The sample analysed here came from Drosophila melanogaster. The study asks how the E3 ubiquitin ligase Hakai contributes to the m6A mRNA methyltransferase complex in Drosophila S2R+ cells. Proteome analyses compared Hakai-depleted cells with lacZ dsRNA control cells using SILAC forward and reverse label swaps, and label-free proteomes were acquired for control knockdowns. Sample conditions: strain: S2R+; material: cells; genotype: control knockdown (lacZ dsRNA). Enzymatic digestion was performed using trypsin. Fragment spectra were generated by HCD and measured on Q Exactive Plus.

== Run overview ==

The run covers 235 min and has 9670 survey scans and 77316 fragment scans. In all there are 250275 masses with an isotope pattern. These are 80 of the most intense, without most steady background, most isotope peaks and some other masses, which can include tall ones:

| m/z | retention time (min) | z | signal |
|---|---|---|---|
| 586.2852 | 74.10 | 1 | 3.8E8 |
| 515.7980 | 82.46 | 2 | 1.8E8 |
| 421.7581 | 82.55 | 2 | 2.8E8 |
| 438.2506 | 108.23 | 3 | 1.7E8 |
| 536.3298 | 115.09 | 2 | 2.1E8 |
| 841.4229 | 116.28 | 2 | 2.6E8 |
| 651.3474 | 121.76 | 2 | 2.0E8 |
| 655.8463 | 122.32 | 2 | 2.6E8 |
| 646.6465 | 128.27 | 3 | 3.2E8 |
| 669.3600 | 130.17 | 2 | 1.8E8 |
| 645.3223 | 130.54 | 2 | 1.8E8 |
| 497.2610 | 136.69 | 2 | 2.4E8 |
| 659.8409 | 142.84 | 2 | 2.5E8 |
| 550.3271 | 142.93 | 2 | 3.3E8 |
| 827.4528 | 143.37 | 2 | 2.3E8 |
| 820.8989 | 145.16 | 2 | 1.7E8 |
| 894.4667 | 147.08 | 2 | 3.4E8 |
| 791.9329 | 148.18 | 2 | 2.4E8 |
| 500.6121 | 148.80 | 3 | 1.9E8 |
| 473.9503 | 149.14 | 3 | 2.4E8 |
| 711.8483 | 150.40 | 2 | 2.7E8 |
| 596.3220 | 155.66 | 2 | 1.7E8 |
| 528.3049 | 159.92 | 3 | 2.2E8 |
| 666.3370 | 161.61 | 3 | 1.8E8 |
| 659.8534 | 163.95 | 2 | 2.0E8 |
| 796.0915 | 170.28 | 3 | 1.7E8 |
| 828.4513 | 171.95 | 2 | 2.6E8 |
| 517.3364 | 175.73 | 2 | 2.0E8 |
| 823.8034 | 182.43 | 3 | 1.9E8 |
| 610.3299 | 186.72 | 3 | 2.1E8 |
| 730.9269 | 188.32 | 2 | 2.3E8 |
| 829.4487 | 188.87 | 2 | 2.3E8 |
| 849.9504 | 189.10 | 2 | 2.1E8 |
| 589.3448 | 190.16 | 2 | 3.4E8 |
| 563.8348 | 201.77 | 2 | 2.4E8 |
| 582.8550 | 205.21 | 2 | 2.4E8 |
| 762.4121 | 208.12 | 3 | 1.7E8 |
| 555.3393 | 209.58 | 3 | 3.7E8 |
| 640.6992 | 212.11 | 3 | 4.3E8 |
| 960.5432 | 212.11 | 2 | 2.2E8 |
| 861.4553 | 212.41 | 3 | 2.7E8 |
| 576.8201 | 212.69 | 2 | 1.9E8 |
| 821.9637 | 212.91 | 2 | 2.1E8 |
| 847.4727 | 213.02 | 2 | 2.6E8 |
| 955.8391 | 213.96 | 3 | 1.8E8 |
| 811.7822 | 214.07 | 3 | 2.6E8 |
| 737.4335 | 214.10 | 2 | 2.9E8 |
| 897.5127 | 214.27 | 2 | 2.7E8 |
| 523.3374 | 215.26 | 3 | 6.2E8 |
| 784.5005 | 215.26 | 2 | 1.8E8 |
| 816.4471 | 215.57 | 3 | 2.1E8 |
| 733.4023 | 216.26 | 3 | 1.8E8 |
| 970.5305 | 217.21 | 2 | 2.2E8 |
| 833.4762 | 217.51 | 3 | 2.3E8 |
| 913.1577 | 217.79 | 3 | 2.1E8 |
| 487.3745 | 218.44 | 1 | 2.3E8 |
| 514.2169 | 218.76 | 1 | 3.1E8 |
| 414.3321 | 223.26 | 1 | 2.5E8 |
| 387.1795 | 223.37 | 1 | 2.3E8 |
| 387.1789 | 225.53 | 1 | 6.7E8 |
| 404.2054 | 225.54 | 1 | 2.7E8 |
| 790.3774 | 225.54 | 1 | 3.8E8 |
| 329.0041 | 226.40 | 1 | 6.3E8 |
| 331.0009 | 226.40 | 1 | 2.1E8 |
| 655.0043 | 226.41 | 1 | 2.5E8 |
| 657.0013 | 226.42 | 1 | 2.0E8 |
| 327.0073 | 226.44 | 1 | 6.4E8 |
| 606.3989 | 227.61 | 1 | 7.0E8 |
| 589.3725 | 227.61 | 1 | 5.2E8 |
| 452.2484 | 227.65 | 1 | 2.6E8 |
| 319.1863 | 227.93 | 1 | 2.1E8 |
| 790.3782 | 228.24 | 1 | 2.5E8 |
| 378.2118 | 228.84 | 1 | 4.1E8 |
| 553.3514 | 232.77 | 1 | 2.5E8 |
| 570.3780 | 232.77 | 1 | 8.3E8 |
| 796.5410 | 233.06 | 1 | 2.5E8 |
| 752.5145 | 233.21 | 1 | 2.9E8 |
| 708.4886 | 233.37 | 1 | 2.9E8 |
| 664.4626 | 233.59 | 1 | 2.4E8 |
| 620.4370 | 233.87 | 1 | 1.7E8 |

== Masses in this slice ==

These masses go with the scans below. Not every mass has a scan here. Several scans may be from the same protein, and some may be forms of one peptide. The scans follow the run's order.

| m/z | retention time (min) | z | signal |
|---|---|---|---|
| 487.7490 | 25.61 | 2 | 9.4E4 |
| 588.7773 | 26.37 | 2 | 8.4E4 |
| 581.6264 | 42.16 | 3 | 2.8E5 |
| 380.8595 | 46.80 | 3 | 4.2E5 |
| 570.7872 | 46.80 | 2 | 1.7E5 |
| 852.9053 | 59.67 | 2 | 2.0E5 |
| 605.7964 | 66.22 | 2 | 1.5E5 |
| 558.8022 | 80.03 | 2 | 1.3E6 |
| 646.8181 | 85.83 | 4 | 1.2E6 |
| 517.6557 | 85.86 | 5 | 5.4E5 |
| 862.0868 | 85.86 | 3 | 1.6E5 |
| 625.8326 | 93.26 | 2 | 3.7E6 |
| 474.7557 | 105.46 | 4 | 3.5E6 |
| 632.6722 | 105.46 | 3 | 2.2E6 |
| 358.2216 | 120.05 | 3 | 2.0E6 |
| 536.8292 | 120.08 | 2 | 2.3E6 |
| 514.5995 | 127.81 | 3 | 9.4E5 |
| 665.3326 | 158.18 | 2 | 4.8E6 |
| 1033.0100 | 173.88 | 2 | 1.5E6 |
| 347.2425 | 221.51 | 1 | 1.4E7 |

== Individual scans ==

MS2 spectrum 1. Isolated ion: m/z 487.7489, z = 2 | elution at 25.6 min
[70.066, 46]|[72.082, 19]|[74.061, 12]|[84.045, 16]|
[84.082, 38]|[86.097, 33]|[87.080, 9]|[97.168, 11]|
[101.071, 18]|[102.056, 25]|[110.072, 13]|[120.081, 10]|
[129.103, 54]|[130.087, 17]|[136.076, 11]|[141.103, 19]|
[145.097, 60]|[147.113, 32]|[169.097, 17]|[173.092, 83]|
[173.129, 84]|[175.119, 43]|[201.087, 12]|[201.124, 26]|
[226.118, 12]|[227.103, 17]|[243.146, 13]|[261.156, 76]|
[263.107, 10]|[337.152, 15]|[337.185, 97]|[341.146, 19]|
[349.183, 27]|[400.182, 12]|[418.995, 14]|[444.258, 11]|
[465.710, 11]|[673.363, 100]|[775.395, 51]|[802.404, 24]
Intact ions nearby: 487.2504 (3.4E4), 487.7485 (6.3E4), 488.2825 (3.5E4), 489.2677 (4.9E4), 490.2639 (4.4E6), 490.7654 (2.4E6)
Annotated peaks: {"70.066": "imm P", "72.082": "imm V", "74.061": "a1", "84.045": "imm E-H2O", "101.071": "imm Q", "102.056": "imm E", "145.097": "a2", "173.092": "b2", "175.119": "y1", "201.087": "internal AE", "226.118": "internal PQ", "227.103": "internal EP", "337.185": "y6²⁺", "349.183": "y3", "673.363": "y6", "802.404": "y7"}
Call: TAEPQVSSR 65%
Protein: GIGYF family protein Gyf (Gyf, Q7KQM6), if the peptide is right

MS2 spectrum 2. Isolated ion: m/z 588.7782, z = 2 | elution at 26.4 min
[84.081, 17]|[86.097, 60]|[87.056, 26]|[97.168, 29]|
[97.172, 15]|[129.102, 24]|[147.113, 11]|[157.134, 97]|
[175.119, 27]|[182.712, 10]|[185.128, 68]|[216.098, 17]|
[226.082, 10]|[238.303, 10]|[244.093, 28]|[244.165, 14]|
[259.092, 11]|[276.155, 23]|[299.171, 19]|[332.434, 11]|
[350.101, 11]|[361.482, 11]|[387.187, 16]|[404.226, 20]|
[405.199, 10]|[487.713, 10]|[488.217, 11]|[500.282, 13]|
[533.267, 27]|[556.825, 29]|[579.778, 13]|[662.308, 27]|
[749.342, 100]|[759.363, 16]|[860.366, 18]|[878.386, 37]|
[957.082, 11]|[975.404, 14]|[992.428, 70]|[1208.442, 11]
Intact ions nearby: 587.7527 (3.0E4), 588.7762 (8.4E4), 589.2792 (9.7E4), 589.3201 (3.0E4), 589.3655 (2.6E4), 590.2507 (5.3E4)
Annotated peaks: {"86.097": "imm L/I", "87.056": "imm N", "157.134": "a2", "175.119": "y1", "185.128": "b2", "216.098": "internal NE-CO", "226.082": "internal NE-H2O", "244.093": "internal NE", "259.092": "internal EE", "299.171": "b3", "404.226": "y3", "487.713": "y8-H2O²⁺", "488.217": "y8-H2O²⁺+i", "533.267": "y4", "579.778": "precursor-H2O²⁺", "662.308": "y5", "749.342": "y6", "860.366": "y7-H2O", "878.386": "y7", "975.404": "y8-NH3", "992.428": "y8"}
Call: ALNESEEQTR 99%
Protein: GIGYF family protein Gyf (Gyf, Q7KQM6)

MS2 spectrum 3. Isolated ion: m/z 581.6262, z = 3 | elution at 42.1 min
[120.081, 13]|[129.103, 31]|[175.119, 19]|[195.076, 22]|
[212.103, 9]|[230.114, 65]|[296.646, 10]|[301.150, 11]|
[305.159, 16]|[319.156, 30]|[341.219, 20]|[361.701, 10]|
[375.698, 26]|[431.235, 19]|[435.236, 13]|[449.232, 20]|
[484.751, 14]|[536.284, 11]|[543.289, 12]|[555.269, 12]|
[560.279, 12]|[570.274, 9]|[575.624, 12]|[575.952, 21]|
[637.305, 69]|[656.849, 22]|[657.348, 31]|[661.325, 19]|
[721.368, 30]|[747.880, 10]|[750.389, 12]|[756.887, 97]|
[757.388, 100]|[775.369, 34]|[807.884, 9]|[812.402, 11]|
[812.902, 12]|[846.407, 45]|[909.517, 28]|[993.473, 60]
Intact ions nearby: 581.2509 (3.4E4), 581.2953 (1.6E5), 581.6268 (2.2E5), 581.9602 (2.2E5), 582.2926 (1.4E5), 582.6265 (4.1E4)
Annotated peaks: {"120.081": "imm F", "175.119": "y1", "319.156": "b5²⁺", "375.698": "b6²⁺", "431.235": "y3", "449.232": "b7²⁺", "484.751": "b8²⁺", "560.279": "y4", "575.624": "precursor-H2O³⁺", "575.952": "precursor-NH3³⁺", "637.305": "b5", "661.325": "y5", "750.389": "b6", "775.369": "y6", "807.884": "y13²⁺", "846.407": "y7", "993.473": "y8"}
Call: KDQQHIFANTEQQR 99%
Protein: GIGYF family protein Gyf (Gyf, Q7KQM6)

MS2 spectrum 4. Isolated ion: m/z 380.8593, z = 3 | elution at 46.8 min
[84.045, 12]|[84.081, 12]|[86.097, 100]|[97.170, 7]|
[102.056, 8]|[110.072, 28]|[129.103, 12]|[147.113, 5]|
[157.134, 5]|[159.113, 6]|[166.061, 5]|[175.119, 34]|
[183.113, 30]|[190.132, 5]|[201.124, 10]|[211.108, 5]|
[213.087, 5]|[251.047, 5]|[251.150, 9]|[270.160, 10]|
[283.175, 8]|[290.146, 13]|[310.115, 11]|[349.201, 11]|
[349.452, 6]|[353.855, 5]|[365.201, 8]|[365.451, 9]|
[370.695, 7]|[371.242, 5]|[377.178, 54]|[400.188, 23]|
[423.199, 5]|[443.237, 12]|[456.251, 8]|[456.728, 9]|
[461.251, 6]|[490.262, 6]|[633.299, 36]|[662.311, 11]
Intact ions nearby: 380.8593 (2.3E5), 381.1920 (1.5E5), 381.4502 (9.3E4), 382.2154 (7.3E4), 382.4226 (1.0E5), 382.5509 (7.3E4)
Annotated peaks: {"84.045": "imm E-H2O", "86.097": "imm L/I", "102.056": "a1", "110.072": "imm H", "175.119": "y1", "201.124": "a2", "211.108": "b2-H2O", "251.150": "internal IH", "290.146": "y2", "310.115": "internal HGD", "377.178": "y3", "400.188": "y7²⁺", "423.199": "internal IHGD", "456.728": "y8²⁺", "461.251": "b4-H2O", "490.262": "y4", "633.299": "b6-H2O", "662.311": "y6"}
Call: EVIHGDISDR 99%
Protein: GIGYF family protein Gyf (Gyf, Q7KQM6)

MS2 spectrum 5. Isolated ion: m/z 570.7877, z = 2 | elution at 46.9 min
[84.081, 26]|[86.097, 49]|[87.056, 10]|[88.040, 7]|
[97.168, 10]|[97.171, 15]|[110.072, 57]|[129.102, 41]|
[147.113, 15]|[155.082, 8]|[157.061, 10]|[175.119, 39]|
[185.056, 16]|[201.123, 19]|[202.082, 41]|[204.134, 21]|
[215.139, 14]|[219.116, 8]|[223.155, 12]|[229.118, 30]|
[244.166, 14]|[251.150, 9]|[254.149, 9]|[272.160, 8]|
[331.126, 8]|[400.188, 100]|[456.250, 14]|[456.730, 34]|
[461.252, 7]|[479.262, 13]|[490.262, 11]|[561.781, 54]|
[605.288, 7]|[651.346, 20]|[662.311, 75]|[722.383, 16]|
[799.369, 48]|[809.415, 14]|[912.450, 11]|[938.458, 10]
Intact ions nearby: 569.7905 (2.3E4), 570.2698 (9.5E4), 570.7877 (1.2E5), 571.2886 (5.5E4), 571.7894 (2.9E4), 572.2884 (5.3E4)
The same neutral mass as scan 4, in a different charge state and at about the same time. Recurring here: that scan's y1, y4, y6, y7²⁺ and y8²⁺.
Annotated peaks: {"86.097": "imm L/I", "88.040": "imm D", "110.072": "imm H", "175.119": "y1", "201.123": "a2", "223.155": "internal IH-CO", "229.118": "b2", "251.150": "internal IH", "400.188": "y7²⁺", "456.730": "y8²⁺", "461.252": "b4-H2O", "479.262": "b4", "490.262": "y4", "561.781": "precursor-H2O²⁺", "605.288": "y5", "662.311": "y6", "799.369": "y7", "912.450": "y8"}
Call: EVIHGDISDR 99%
Protein: GIGYF family protein Gyf (Gyf, Q7KQM6)
Apparently also in the isolation window: SNESAGNYIGK/2 at m/z 570.27, with y1 147.113, b2 202.082, y2 204.134, b3 331.126, y6 651.346, y7 722.383, y8 809.415, y9 938.458

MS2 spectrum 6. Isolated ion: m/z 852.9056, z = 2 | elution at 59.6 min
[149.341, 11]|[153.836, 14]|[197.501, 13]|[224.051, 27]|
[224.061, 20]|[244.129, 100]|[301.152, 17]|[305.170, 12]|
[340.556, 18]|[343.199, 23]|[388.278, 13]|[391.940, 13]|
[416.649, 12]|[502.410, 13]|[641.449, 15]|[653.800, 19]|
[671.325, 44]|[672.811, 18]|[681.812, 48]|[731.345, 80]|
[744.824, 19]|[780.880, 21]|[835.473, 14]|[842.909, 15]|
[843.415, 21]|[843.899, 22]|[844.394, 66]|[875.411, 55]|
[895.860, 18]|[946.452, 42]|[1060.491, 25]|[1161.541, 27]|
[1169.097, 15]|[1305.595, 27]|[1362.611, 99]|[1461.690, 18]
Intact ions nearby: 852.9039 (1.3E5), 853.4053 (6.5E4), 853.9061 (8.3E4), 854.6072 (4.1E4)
Annotated peaks: {"244.129": "b3", "301.152": "internal VGGS", "343.199": "b4", "671.325": "y6", "672.811": "y14-H2O²⁺", "681.812": "y14²⁺", "731.345": "y15²⁺", "780.880": "y16²⁺", "843.899": "precursor-H2O²⁺", "844.394": "precursor-NH3²⁺", "875.411": "y8", "946.452": "y9", "1060.491": "y10", "1161.541": "y11", "1305.595": "y13", "1362.611": "y14", "1461.690": "y15"}
Call: SGVVGGSTNAGFGTNSHR 99%
Protein: GIGYF family protein Gyf (Gyf, Q7KQM6)

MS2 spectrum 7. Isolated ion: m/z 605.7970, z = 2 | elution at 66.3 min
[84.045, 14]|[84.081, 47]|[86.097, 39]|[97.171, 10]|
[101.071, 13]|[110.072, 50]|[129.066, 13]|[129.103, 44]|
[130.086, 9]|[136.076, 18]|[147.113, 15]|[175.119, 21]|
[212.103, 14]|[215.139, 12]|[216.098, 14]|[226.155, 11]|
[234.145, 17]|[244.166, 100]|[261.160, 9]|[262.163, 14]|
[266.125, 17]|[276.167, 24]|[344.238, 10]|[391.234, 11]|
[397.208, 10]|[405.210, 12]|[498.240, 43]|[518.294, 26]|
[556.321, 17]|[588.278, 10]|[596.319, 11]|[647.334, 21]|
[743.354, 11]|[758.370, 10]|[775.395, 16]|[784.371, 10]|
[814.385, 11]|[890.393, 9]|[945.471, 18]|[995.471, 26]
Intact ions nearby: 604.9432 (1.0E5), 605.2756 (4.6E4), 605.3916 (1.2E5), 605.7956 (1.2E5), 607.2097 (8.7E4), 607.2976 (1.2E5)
Annotated peaks: {"84.045": "imm Q-NH3", "84.081": "imm K-NH3", "86.097": "imm L/I", "101.071": "imm Q", "110.072": "imm H", "129.103": "y1-H2O", "130.086": "y1-NH3", "136.076": "imm Y", "147.113": "y1", "234.145": "y2", "266.125": "b2", "397.208": "y3", "814.385": "b7", "945.471": "y8"}
Call: HQSFSNLYSK 90%
Protein: Tectonin beta-propeller repeat-containing protein (Pex23, Q9VWB0)

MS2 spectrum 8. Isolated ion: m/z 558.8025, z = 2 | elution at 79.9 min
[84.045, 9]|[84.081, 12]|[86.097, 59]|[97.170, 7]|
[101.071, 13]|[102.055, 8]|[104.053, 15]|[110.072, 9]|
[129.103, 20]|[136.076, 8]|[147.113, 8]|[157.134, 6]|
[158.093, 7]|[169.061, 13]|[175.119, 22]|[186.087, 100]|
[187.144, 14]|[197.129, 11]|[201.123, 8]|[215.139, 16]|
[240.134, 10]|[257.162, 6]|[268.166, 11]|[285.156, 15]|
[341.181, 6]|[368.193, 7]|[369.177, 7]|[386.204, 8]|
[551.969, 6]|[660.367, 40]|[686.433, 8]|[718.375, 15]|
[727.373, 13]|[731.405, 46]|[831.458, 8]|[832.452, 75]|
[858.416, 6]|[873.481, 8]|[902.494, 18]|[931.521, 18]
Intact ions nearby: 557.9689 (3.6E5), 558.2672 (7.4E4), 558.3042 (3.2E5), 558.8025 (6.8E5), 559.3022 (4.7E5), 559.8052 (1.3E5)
Annotated peaks: {"84.045": "imm E-H2O", "86.097": "imm L/I", "102.055": "imm E", "158.093": "a2", "169.061": "b2-NH3", "175.119": "y1", "186.087": "b2", "201.123": "internal VT", "257.162": "a3", "285.156": "b3", "368.193": "b4-H2O", "369.177": "b4-NH3", "386.204": "b4", "660.367": "y6", "731.405": "y7", "832.452": "y8", "931.521": "y9"}
Call: ANVTATAEALR 99%
Protein: GIGYF family protein Gyf (Gyf, Q7KQM6)

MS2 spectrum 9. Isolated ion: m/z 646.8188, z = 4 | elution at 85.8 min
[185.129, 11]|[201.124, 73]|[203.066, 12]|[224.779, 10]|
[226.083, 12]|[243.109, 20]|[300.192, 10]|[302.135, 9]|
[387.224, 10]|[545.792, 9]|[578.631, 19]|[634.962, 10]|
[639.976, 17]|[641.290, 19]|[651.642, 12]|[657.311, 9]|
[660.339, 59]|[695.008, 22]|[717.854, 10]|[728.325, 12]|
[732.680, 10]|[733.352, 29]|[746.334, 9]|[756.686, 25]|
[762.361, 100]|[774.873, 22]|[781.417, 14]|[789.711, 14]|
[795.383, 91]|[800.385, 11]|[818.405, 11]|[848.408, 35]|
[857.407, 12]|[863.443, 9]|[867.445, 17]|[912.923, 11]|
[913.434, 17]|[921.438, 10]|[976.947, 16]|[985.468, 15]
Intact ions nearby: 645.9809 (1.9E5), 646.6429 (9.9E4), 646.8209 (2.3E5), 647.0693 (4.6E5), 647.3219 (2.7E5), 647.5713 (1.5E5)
Annotated peaks: {"201.124": "b2", "203.066": "internal SD", "243.109": "internal QN", "300.192": "b3", "302.135": "internal VSD", "387.224": "b4", "545.792": "y9²⁺", "657.311": "y16³⁺", "695.008": "y17³⁺", "733.352": "y18³⁺", "762.361": "y19³⁺", "795.383": "y20³⁺", "800.385": "y13²⁺", "848.408": "y14-H2O²⁺", "857.407": "y14²⁺", "863.443": "y7", "912.923": "y15-NH3²⁺", "921.438": "y15²⁺", "976.947": "y16-NH3²⁺", "985.468": "y16²⁺"}
Call: SLVSDIQQNHNEELNSHQHQVK 90%
Protein: GIGYF family protein Gyf (Gyf, Q7KQM6)

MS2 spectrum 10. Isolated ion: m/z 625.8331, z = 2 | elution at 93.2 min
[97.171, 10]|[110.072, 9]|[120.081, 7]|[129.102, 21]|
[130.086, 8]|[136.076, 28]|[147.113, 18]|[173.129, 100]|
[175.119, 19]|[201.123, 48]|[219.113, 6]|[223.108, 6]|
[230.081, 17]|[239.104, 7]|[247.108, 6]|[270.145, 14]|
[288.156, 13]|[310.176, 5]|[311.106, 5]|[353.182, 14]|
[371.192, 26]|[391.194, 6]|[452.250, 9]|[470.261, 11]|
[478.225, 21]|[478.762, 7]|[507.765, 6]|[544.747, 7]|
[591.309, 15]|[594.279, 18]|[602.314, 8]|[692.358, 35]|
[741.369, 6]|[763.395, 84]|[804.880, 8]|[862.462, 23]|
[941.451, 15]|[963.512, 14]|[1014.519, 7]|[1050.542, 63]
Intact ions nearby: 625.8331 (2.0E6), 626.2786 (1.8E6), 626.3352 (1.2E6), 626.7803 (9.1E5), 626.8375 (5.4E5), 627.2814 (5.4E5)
Annotated peaks: {"173.129": "a2", "175.119": "y1", "201.123": "b2", "270.145": "b3-H2O", "288.156": "b3", "371.192": "b4-H2O", "391.194": "y3", "470.261": "b5-H2O", "478.225": "y4", "591.309": "y5", "692.358": "y6", "763.395": "y7", "862.462": "y8", "963.512": "y9", "1050.542": "y10"}
Call: SISTVATLSTDR 99%
Protein: GIGYF family protein Gyf (Gyf, Q7KQM6)

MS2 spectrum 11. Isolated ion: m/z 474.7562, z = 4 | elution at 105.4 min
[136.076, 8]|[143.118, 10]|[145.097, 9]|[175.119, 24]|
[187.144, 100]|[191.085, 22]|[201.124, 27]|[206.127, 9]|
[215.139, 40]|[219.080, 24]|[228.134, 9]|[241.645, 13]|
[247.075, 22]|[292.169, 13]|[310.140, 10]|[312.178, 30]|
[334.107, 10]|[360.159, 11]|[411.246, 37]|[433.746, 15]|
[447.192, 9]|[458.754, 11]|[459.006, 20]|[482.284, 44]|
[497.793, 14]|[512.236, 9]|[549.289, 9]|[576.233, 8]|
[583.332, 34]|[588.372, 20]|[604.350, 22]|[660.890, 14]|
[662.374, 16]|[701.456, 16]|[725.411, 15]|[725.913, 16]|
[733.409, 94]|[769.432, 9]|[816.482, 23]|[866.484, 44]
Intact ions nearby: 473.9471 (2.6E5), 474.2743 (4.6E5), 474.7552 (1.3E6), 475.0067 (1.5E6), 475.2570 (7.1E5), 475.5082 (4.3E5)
Annotated peaks: {"175.119": "y1", "191.085": "a2", "201.124": "internal VT", "206.127": "y3²⁺", "219.080": "b2", "228.134": "internal IN", "241.645": "y4²⁺", "292.169": "y5²⁺", "312.178": "y2", "334.107": "b3", "411.246": "y3", "433.746": "y8²⁺", "447.192": "b4", "458.754": "precursor-CH4SO⁴⁺", "459.006": "precursor-CH4SO⁴⁺+i", "482.284": "y4", "497.793": "y9²⁺", "512.236": "b5-CH4SO", "576.233": "b5", "583.332": "y5", "604.350": "y11²⁺", "660.890": "y12²⁺", "725.411": "y13²⁺", "725.913": "y13²⁺+i", "769.432": "y7", "866.484": "y8"}
Call: M[Oxidation]ADIEINVKPSVTAVHR 99%
Protein: GIGYF family protein Gyf (Gyf, Q7KQM6)

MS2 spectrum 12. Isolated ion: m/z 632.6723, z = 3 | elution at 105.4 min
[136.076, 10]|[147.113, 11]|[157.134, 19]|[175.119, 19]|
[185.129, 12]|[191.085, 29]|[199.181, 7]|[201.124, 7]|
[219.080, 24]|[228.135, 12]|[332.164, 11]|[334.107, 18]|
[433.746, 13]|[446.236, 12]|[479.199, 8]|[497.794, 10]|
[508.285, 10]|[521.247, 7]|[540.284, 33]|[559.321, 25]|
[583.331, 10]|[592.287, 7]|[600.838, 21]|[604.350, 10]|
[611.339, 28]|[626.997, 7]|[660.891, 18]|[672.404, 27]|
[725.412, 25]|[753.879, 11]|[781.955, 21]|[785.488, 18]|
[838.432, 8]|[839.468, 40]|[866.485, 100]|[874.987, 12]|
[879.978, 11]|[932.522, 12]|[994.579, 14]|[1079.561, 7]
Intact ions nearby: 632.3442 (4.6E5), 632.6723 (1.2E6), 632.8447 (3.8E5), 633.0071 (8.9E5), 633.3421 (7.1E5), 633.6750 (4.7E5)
The same neutral mass as scan 11, in a different charge state and at about the same time. Recurring here: that scan's y1, y5, y8, y8²⁺, y9²⁺, y11²⁺, y12²⁺ and y13²⁺.
Annotated peaks: {"175.119": "y1", "191.085": "a2", "201.124": "internal VT", "219.080": "b2", "228.135": "internal IN", "334.107": "b3", "433.746": "y8²⁺", "497.794": "y9²⁺", "583.331": "y5", "604.350": "y11²⁺", "611.339": "precursor-CH4SO³⁺", "626.997": "precursor-NH3³⁺", "660.891": "y12²⁺", "725.412": "y13²⁺", "781.955": "y14²⁺", "838.432": "b8-CH4SO", "839.468": "y15²⁺", "866.485": "y8", "874.987": "y16²⁺", "994.579": "y9"}
Call: M[Oxidation]ADIEINVKPSVTAVHR 99%
Protein: GIGYF family protein Gyf (Gyf, Q7KQM6)

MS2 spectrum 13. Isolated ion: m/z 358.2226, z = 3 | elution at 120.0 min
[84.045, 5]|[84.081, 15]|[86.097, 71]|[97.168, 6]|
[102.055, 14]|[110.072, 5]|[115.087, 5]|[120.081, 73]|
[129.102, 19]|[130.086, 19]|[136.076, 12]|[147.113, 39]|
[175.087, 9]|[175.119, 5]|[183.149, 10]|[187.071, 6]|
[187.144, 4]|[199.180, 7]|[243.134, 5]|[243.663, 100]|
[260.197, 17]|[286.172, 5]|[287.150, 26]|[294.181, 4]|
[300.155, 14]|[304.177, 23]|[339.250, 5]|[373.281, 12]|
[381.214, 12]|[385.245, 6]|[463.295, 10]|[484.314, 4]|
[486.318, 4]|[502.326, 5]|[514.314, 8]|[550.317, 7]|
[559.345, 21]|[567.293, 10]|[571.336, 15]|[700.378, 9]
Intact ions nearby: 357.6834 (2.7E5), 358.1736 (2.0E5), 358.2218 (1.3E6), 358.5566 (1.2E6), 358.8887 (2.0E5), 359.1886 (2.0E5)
Annotated peaks: {"84.045": "imm E-H2O", "84.081": "imm K-NH3", "86.097": "imm L/I", "102.055": "imm E", "120.081": "imm F", "129.102": "y1-H2O", "130.086": "y1-NH3", "147.113": "y1", "187.071": "internal GE", "187.144": "y3²⁺", "243.134": "internal EL", "260.197": "y2", "286.172": "b5²⁺", "287.150": "b2-NH3", "300.155": "internal LGE", "304.177": "b2", "373.281": "y3", "385.245": "y7²⁺", "463.295": "y8²⁺", "484.314": "y4-H2O", "486.318": "a4", "502.326": "y4", "514.314": "b4", "559.345": "y5", "571.336": "b5", "700.378": "b6"}
Call: FRPLGELIK 99%
Protein: GIGYF family protein Gyf (Gyf, Q7KQM6)

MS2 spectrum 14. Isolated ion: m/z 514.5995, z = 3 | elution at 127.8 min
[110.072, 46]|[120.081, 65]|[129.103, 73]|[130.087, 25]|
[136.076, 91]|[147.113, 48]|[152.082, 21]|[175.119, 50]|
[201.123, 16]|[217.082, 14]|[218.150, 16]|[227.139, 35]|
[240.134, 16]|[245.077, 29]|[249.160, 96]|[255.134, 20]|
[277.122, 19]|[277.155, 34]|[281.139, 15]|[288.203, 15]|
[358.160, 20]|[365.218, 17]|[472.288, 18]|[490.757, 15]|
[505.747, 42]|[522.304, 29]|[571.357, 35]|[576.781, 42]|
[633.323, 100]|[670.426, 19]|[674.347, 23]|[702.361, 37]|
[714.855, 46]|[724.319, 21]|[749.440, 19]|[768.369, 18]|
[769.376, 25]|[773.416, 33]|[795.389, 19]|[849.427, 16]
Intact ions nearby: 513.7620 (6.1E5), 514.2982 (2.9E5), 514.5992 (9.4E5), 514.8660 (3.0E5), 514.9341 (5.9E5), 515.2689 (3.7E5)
Annotated peaks: {"120.081": "imm F", "129.103": "y1-H2O", "130.087": "y1-NH3", "136.076": "imm Y", "147.113": "y1", "201.123": "y2-NH3", "218.150": "y2", "249.160": "a2", "277.155": "b2", "365.218": "y3", "490.757": "y9²⁺", "576.781": "y11²⁺", "633.323": "y12²⁺", "714.855": "y13²⁺", "795.389": "y7"}
Call: IYLGDGKDSLDFAK 99%
Protein: GIGYF family protein Gyf (Gyf, Q7KQM6)

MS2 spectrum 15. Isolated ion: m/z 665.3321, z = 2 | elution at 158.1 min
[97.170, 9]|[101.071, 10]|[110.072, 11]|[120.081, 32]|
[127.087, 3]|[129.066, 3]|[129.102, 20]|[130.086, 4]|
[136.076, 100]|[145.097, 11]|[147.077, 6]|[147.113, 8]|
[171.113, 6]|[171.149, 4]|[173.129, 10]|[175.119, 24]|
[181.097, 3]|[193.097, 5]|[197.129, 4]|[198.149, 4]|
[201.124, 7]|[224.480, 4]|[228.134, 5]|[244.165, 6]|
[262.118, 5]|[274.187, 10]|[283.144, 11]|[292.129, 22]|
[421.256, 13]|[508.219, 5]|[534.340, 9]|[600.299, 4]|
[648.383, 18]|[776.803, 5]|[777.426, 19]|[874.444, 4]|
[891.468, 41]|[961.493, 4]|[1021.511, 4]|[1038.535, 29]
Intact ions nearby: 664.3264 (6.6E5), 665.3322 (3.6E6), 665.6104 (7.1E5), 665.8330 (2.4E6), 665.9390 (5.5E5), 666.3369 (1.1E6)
Annotated peaks: {"101.071": "a2", "120.081": "imm F", "129.066": "b2", "136.076": "imm Y", "175.119": "y1", "228.134": "internal NL", "262.118": "internal FN", "274.187": "y2", "292.129": "b3", "421.256": "y3", "534.340": "y4", "648.383": "y5", "777.426": "y6", "874.444": "y7-NH3", "891.468": "y7", "1021.511": "y8-NH3", "1038.535": "y8"}
Call: AGYFNENLFVR 99%
Protein: GIGYF family protein Gyf (Gyf, Q7KQM6)

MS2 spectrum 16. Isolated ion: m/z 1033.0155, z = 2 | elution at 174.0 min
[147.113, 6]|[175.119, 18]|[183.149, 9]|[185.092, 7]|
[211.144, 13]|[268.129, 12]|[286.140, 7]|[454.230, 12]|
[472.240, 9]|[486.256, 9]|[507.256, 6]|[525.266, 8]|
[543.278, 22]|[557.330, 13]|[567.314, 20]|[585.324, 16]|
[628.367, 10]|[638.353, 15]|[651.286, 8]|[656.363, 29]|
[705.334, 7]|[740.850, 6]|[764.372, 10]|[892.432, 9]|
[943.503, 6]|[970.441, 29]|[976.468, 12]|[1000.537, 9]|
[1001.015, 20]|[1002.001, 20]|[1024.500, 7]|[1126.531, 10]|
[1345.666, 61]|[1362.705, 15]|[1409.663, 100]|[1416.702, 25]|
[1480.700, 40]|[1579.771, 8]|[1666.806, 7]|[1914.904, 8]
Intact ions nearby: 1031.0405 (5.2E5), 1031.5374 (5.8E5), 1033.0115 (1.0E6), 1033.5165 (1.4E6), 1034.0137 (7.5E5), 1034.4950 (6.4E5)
Annotated peaks: {"175.119": "y1", "183.149": "a2", "185.092": "internal PS", "211.144": "b2", "268.129": "internal PST-H2O", "286.140": "internal PST", "472.240": "internal PSTSV", "486.256": "b5", "543.278": "internal PSTSVA", "557.330": "a6", "567.314": "b6-H2O", "585.324": "b6", "628.367": "a7", "638.353": "b7-H2O", "651.286": "y5", "656.363": "b7", "705.334": "y11²⁺", "740.850": "y12²⁺", "764.372": "y6", "892.432": "y7", "976.468": "y17²⁺", "1001.015": "precursor-CH4SO²⁺", "1024.500": "precursor-NH3²⁺", "1126.531": "y9", "1345.666": "y11-CH4SO", "1409.663": "y11", "1416.702": "y12-CH4SO", "1480.700": "y12", "1579.771": "y13", "1666.806": "y14"}
Call: LPSTSVAPWSFQLQNSM[Oxidation]R 99%
Protein: GIGYF family protein Gyf (Gyf, Q7KQM6)

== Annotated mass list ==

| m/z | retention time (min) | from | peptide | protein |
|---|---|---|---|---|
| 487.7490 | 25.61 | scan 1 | TAEPQVSSR (uncertain) | Gyf, if the peptide is right |
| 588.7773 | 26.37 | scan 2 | ALNESEEQTR | Gyf |
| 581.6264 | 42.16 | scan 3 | KDQQHIFANTEQQR | Gyf |
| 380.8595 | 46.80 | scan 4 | EVIHGDISDR | Gyf |
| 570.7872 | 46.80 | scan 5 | EVIHGDISDR | Gyf |
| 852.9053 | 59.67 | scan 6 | SGVVGGSTNAGFGTNSHR | Gyf |
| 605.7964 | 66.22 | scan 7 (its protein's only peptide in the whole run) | HQSFSNLYSK | Pex23 (rests on one peptide) |
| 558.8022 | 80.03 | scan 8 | ANVTATAEALR | Gyf |
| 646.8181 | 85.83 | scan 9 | SLVSDIQQNHNEELNSHQHQVK | Gyf |
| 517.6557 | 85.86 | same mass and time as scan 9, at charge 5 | SLVSDIQQNHNEELNSHQHQVK | Gyf |
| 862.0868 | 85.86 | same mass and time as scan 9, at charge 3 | SLVSDIQQNHNEELNSHQHQVK | Gyf |
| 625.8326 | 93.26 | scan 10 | SISTVATLSTDR | Gyf |
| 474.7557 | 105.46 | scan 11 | M[Oxidation]ADIEINVKPSVTAVHR | Gyf |
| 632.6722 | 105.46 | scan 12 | M[Oxidation]ADIEINVKPSVTAVHR | Gyf |
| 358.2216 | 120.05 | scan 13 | FRPLGELIK | Gyf |
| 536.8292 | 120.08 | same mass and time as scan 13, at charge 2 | FRPLGELIK | Gyf |
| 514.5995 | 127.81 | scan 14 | IYLGDGKDSLDFAK | Gyf |
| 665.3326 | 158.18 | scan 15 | AGYFNENLFVR | Gyf |
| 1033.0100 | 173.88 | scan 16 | LPSTSVAPWSFQLQNSM[Oxidation]R | Gyf |
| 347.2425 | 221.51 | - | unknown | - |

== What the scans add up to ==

- Scans 2, 3, 4, 5, 6, 8, 9, 10, 11, 12, 13, 14, 15 and 16: 12 peptides of GIGYF family protein Gyf (Gyf, Q7KQM6). These scans cover residues 249-266, 289-300, 444-453, 492-508, 593-603, 610-618, 685-695, 799-812, 1022-1043, 1097-1106, 1165-1182 and 1479-1492 of its 1574 residues. Scan 1 may belong here too.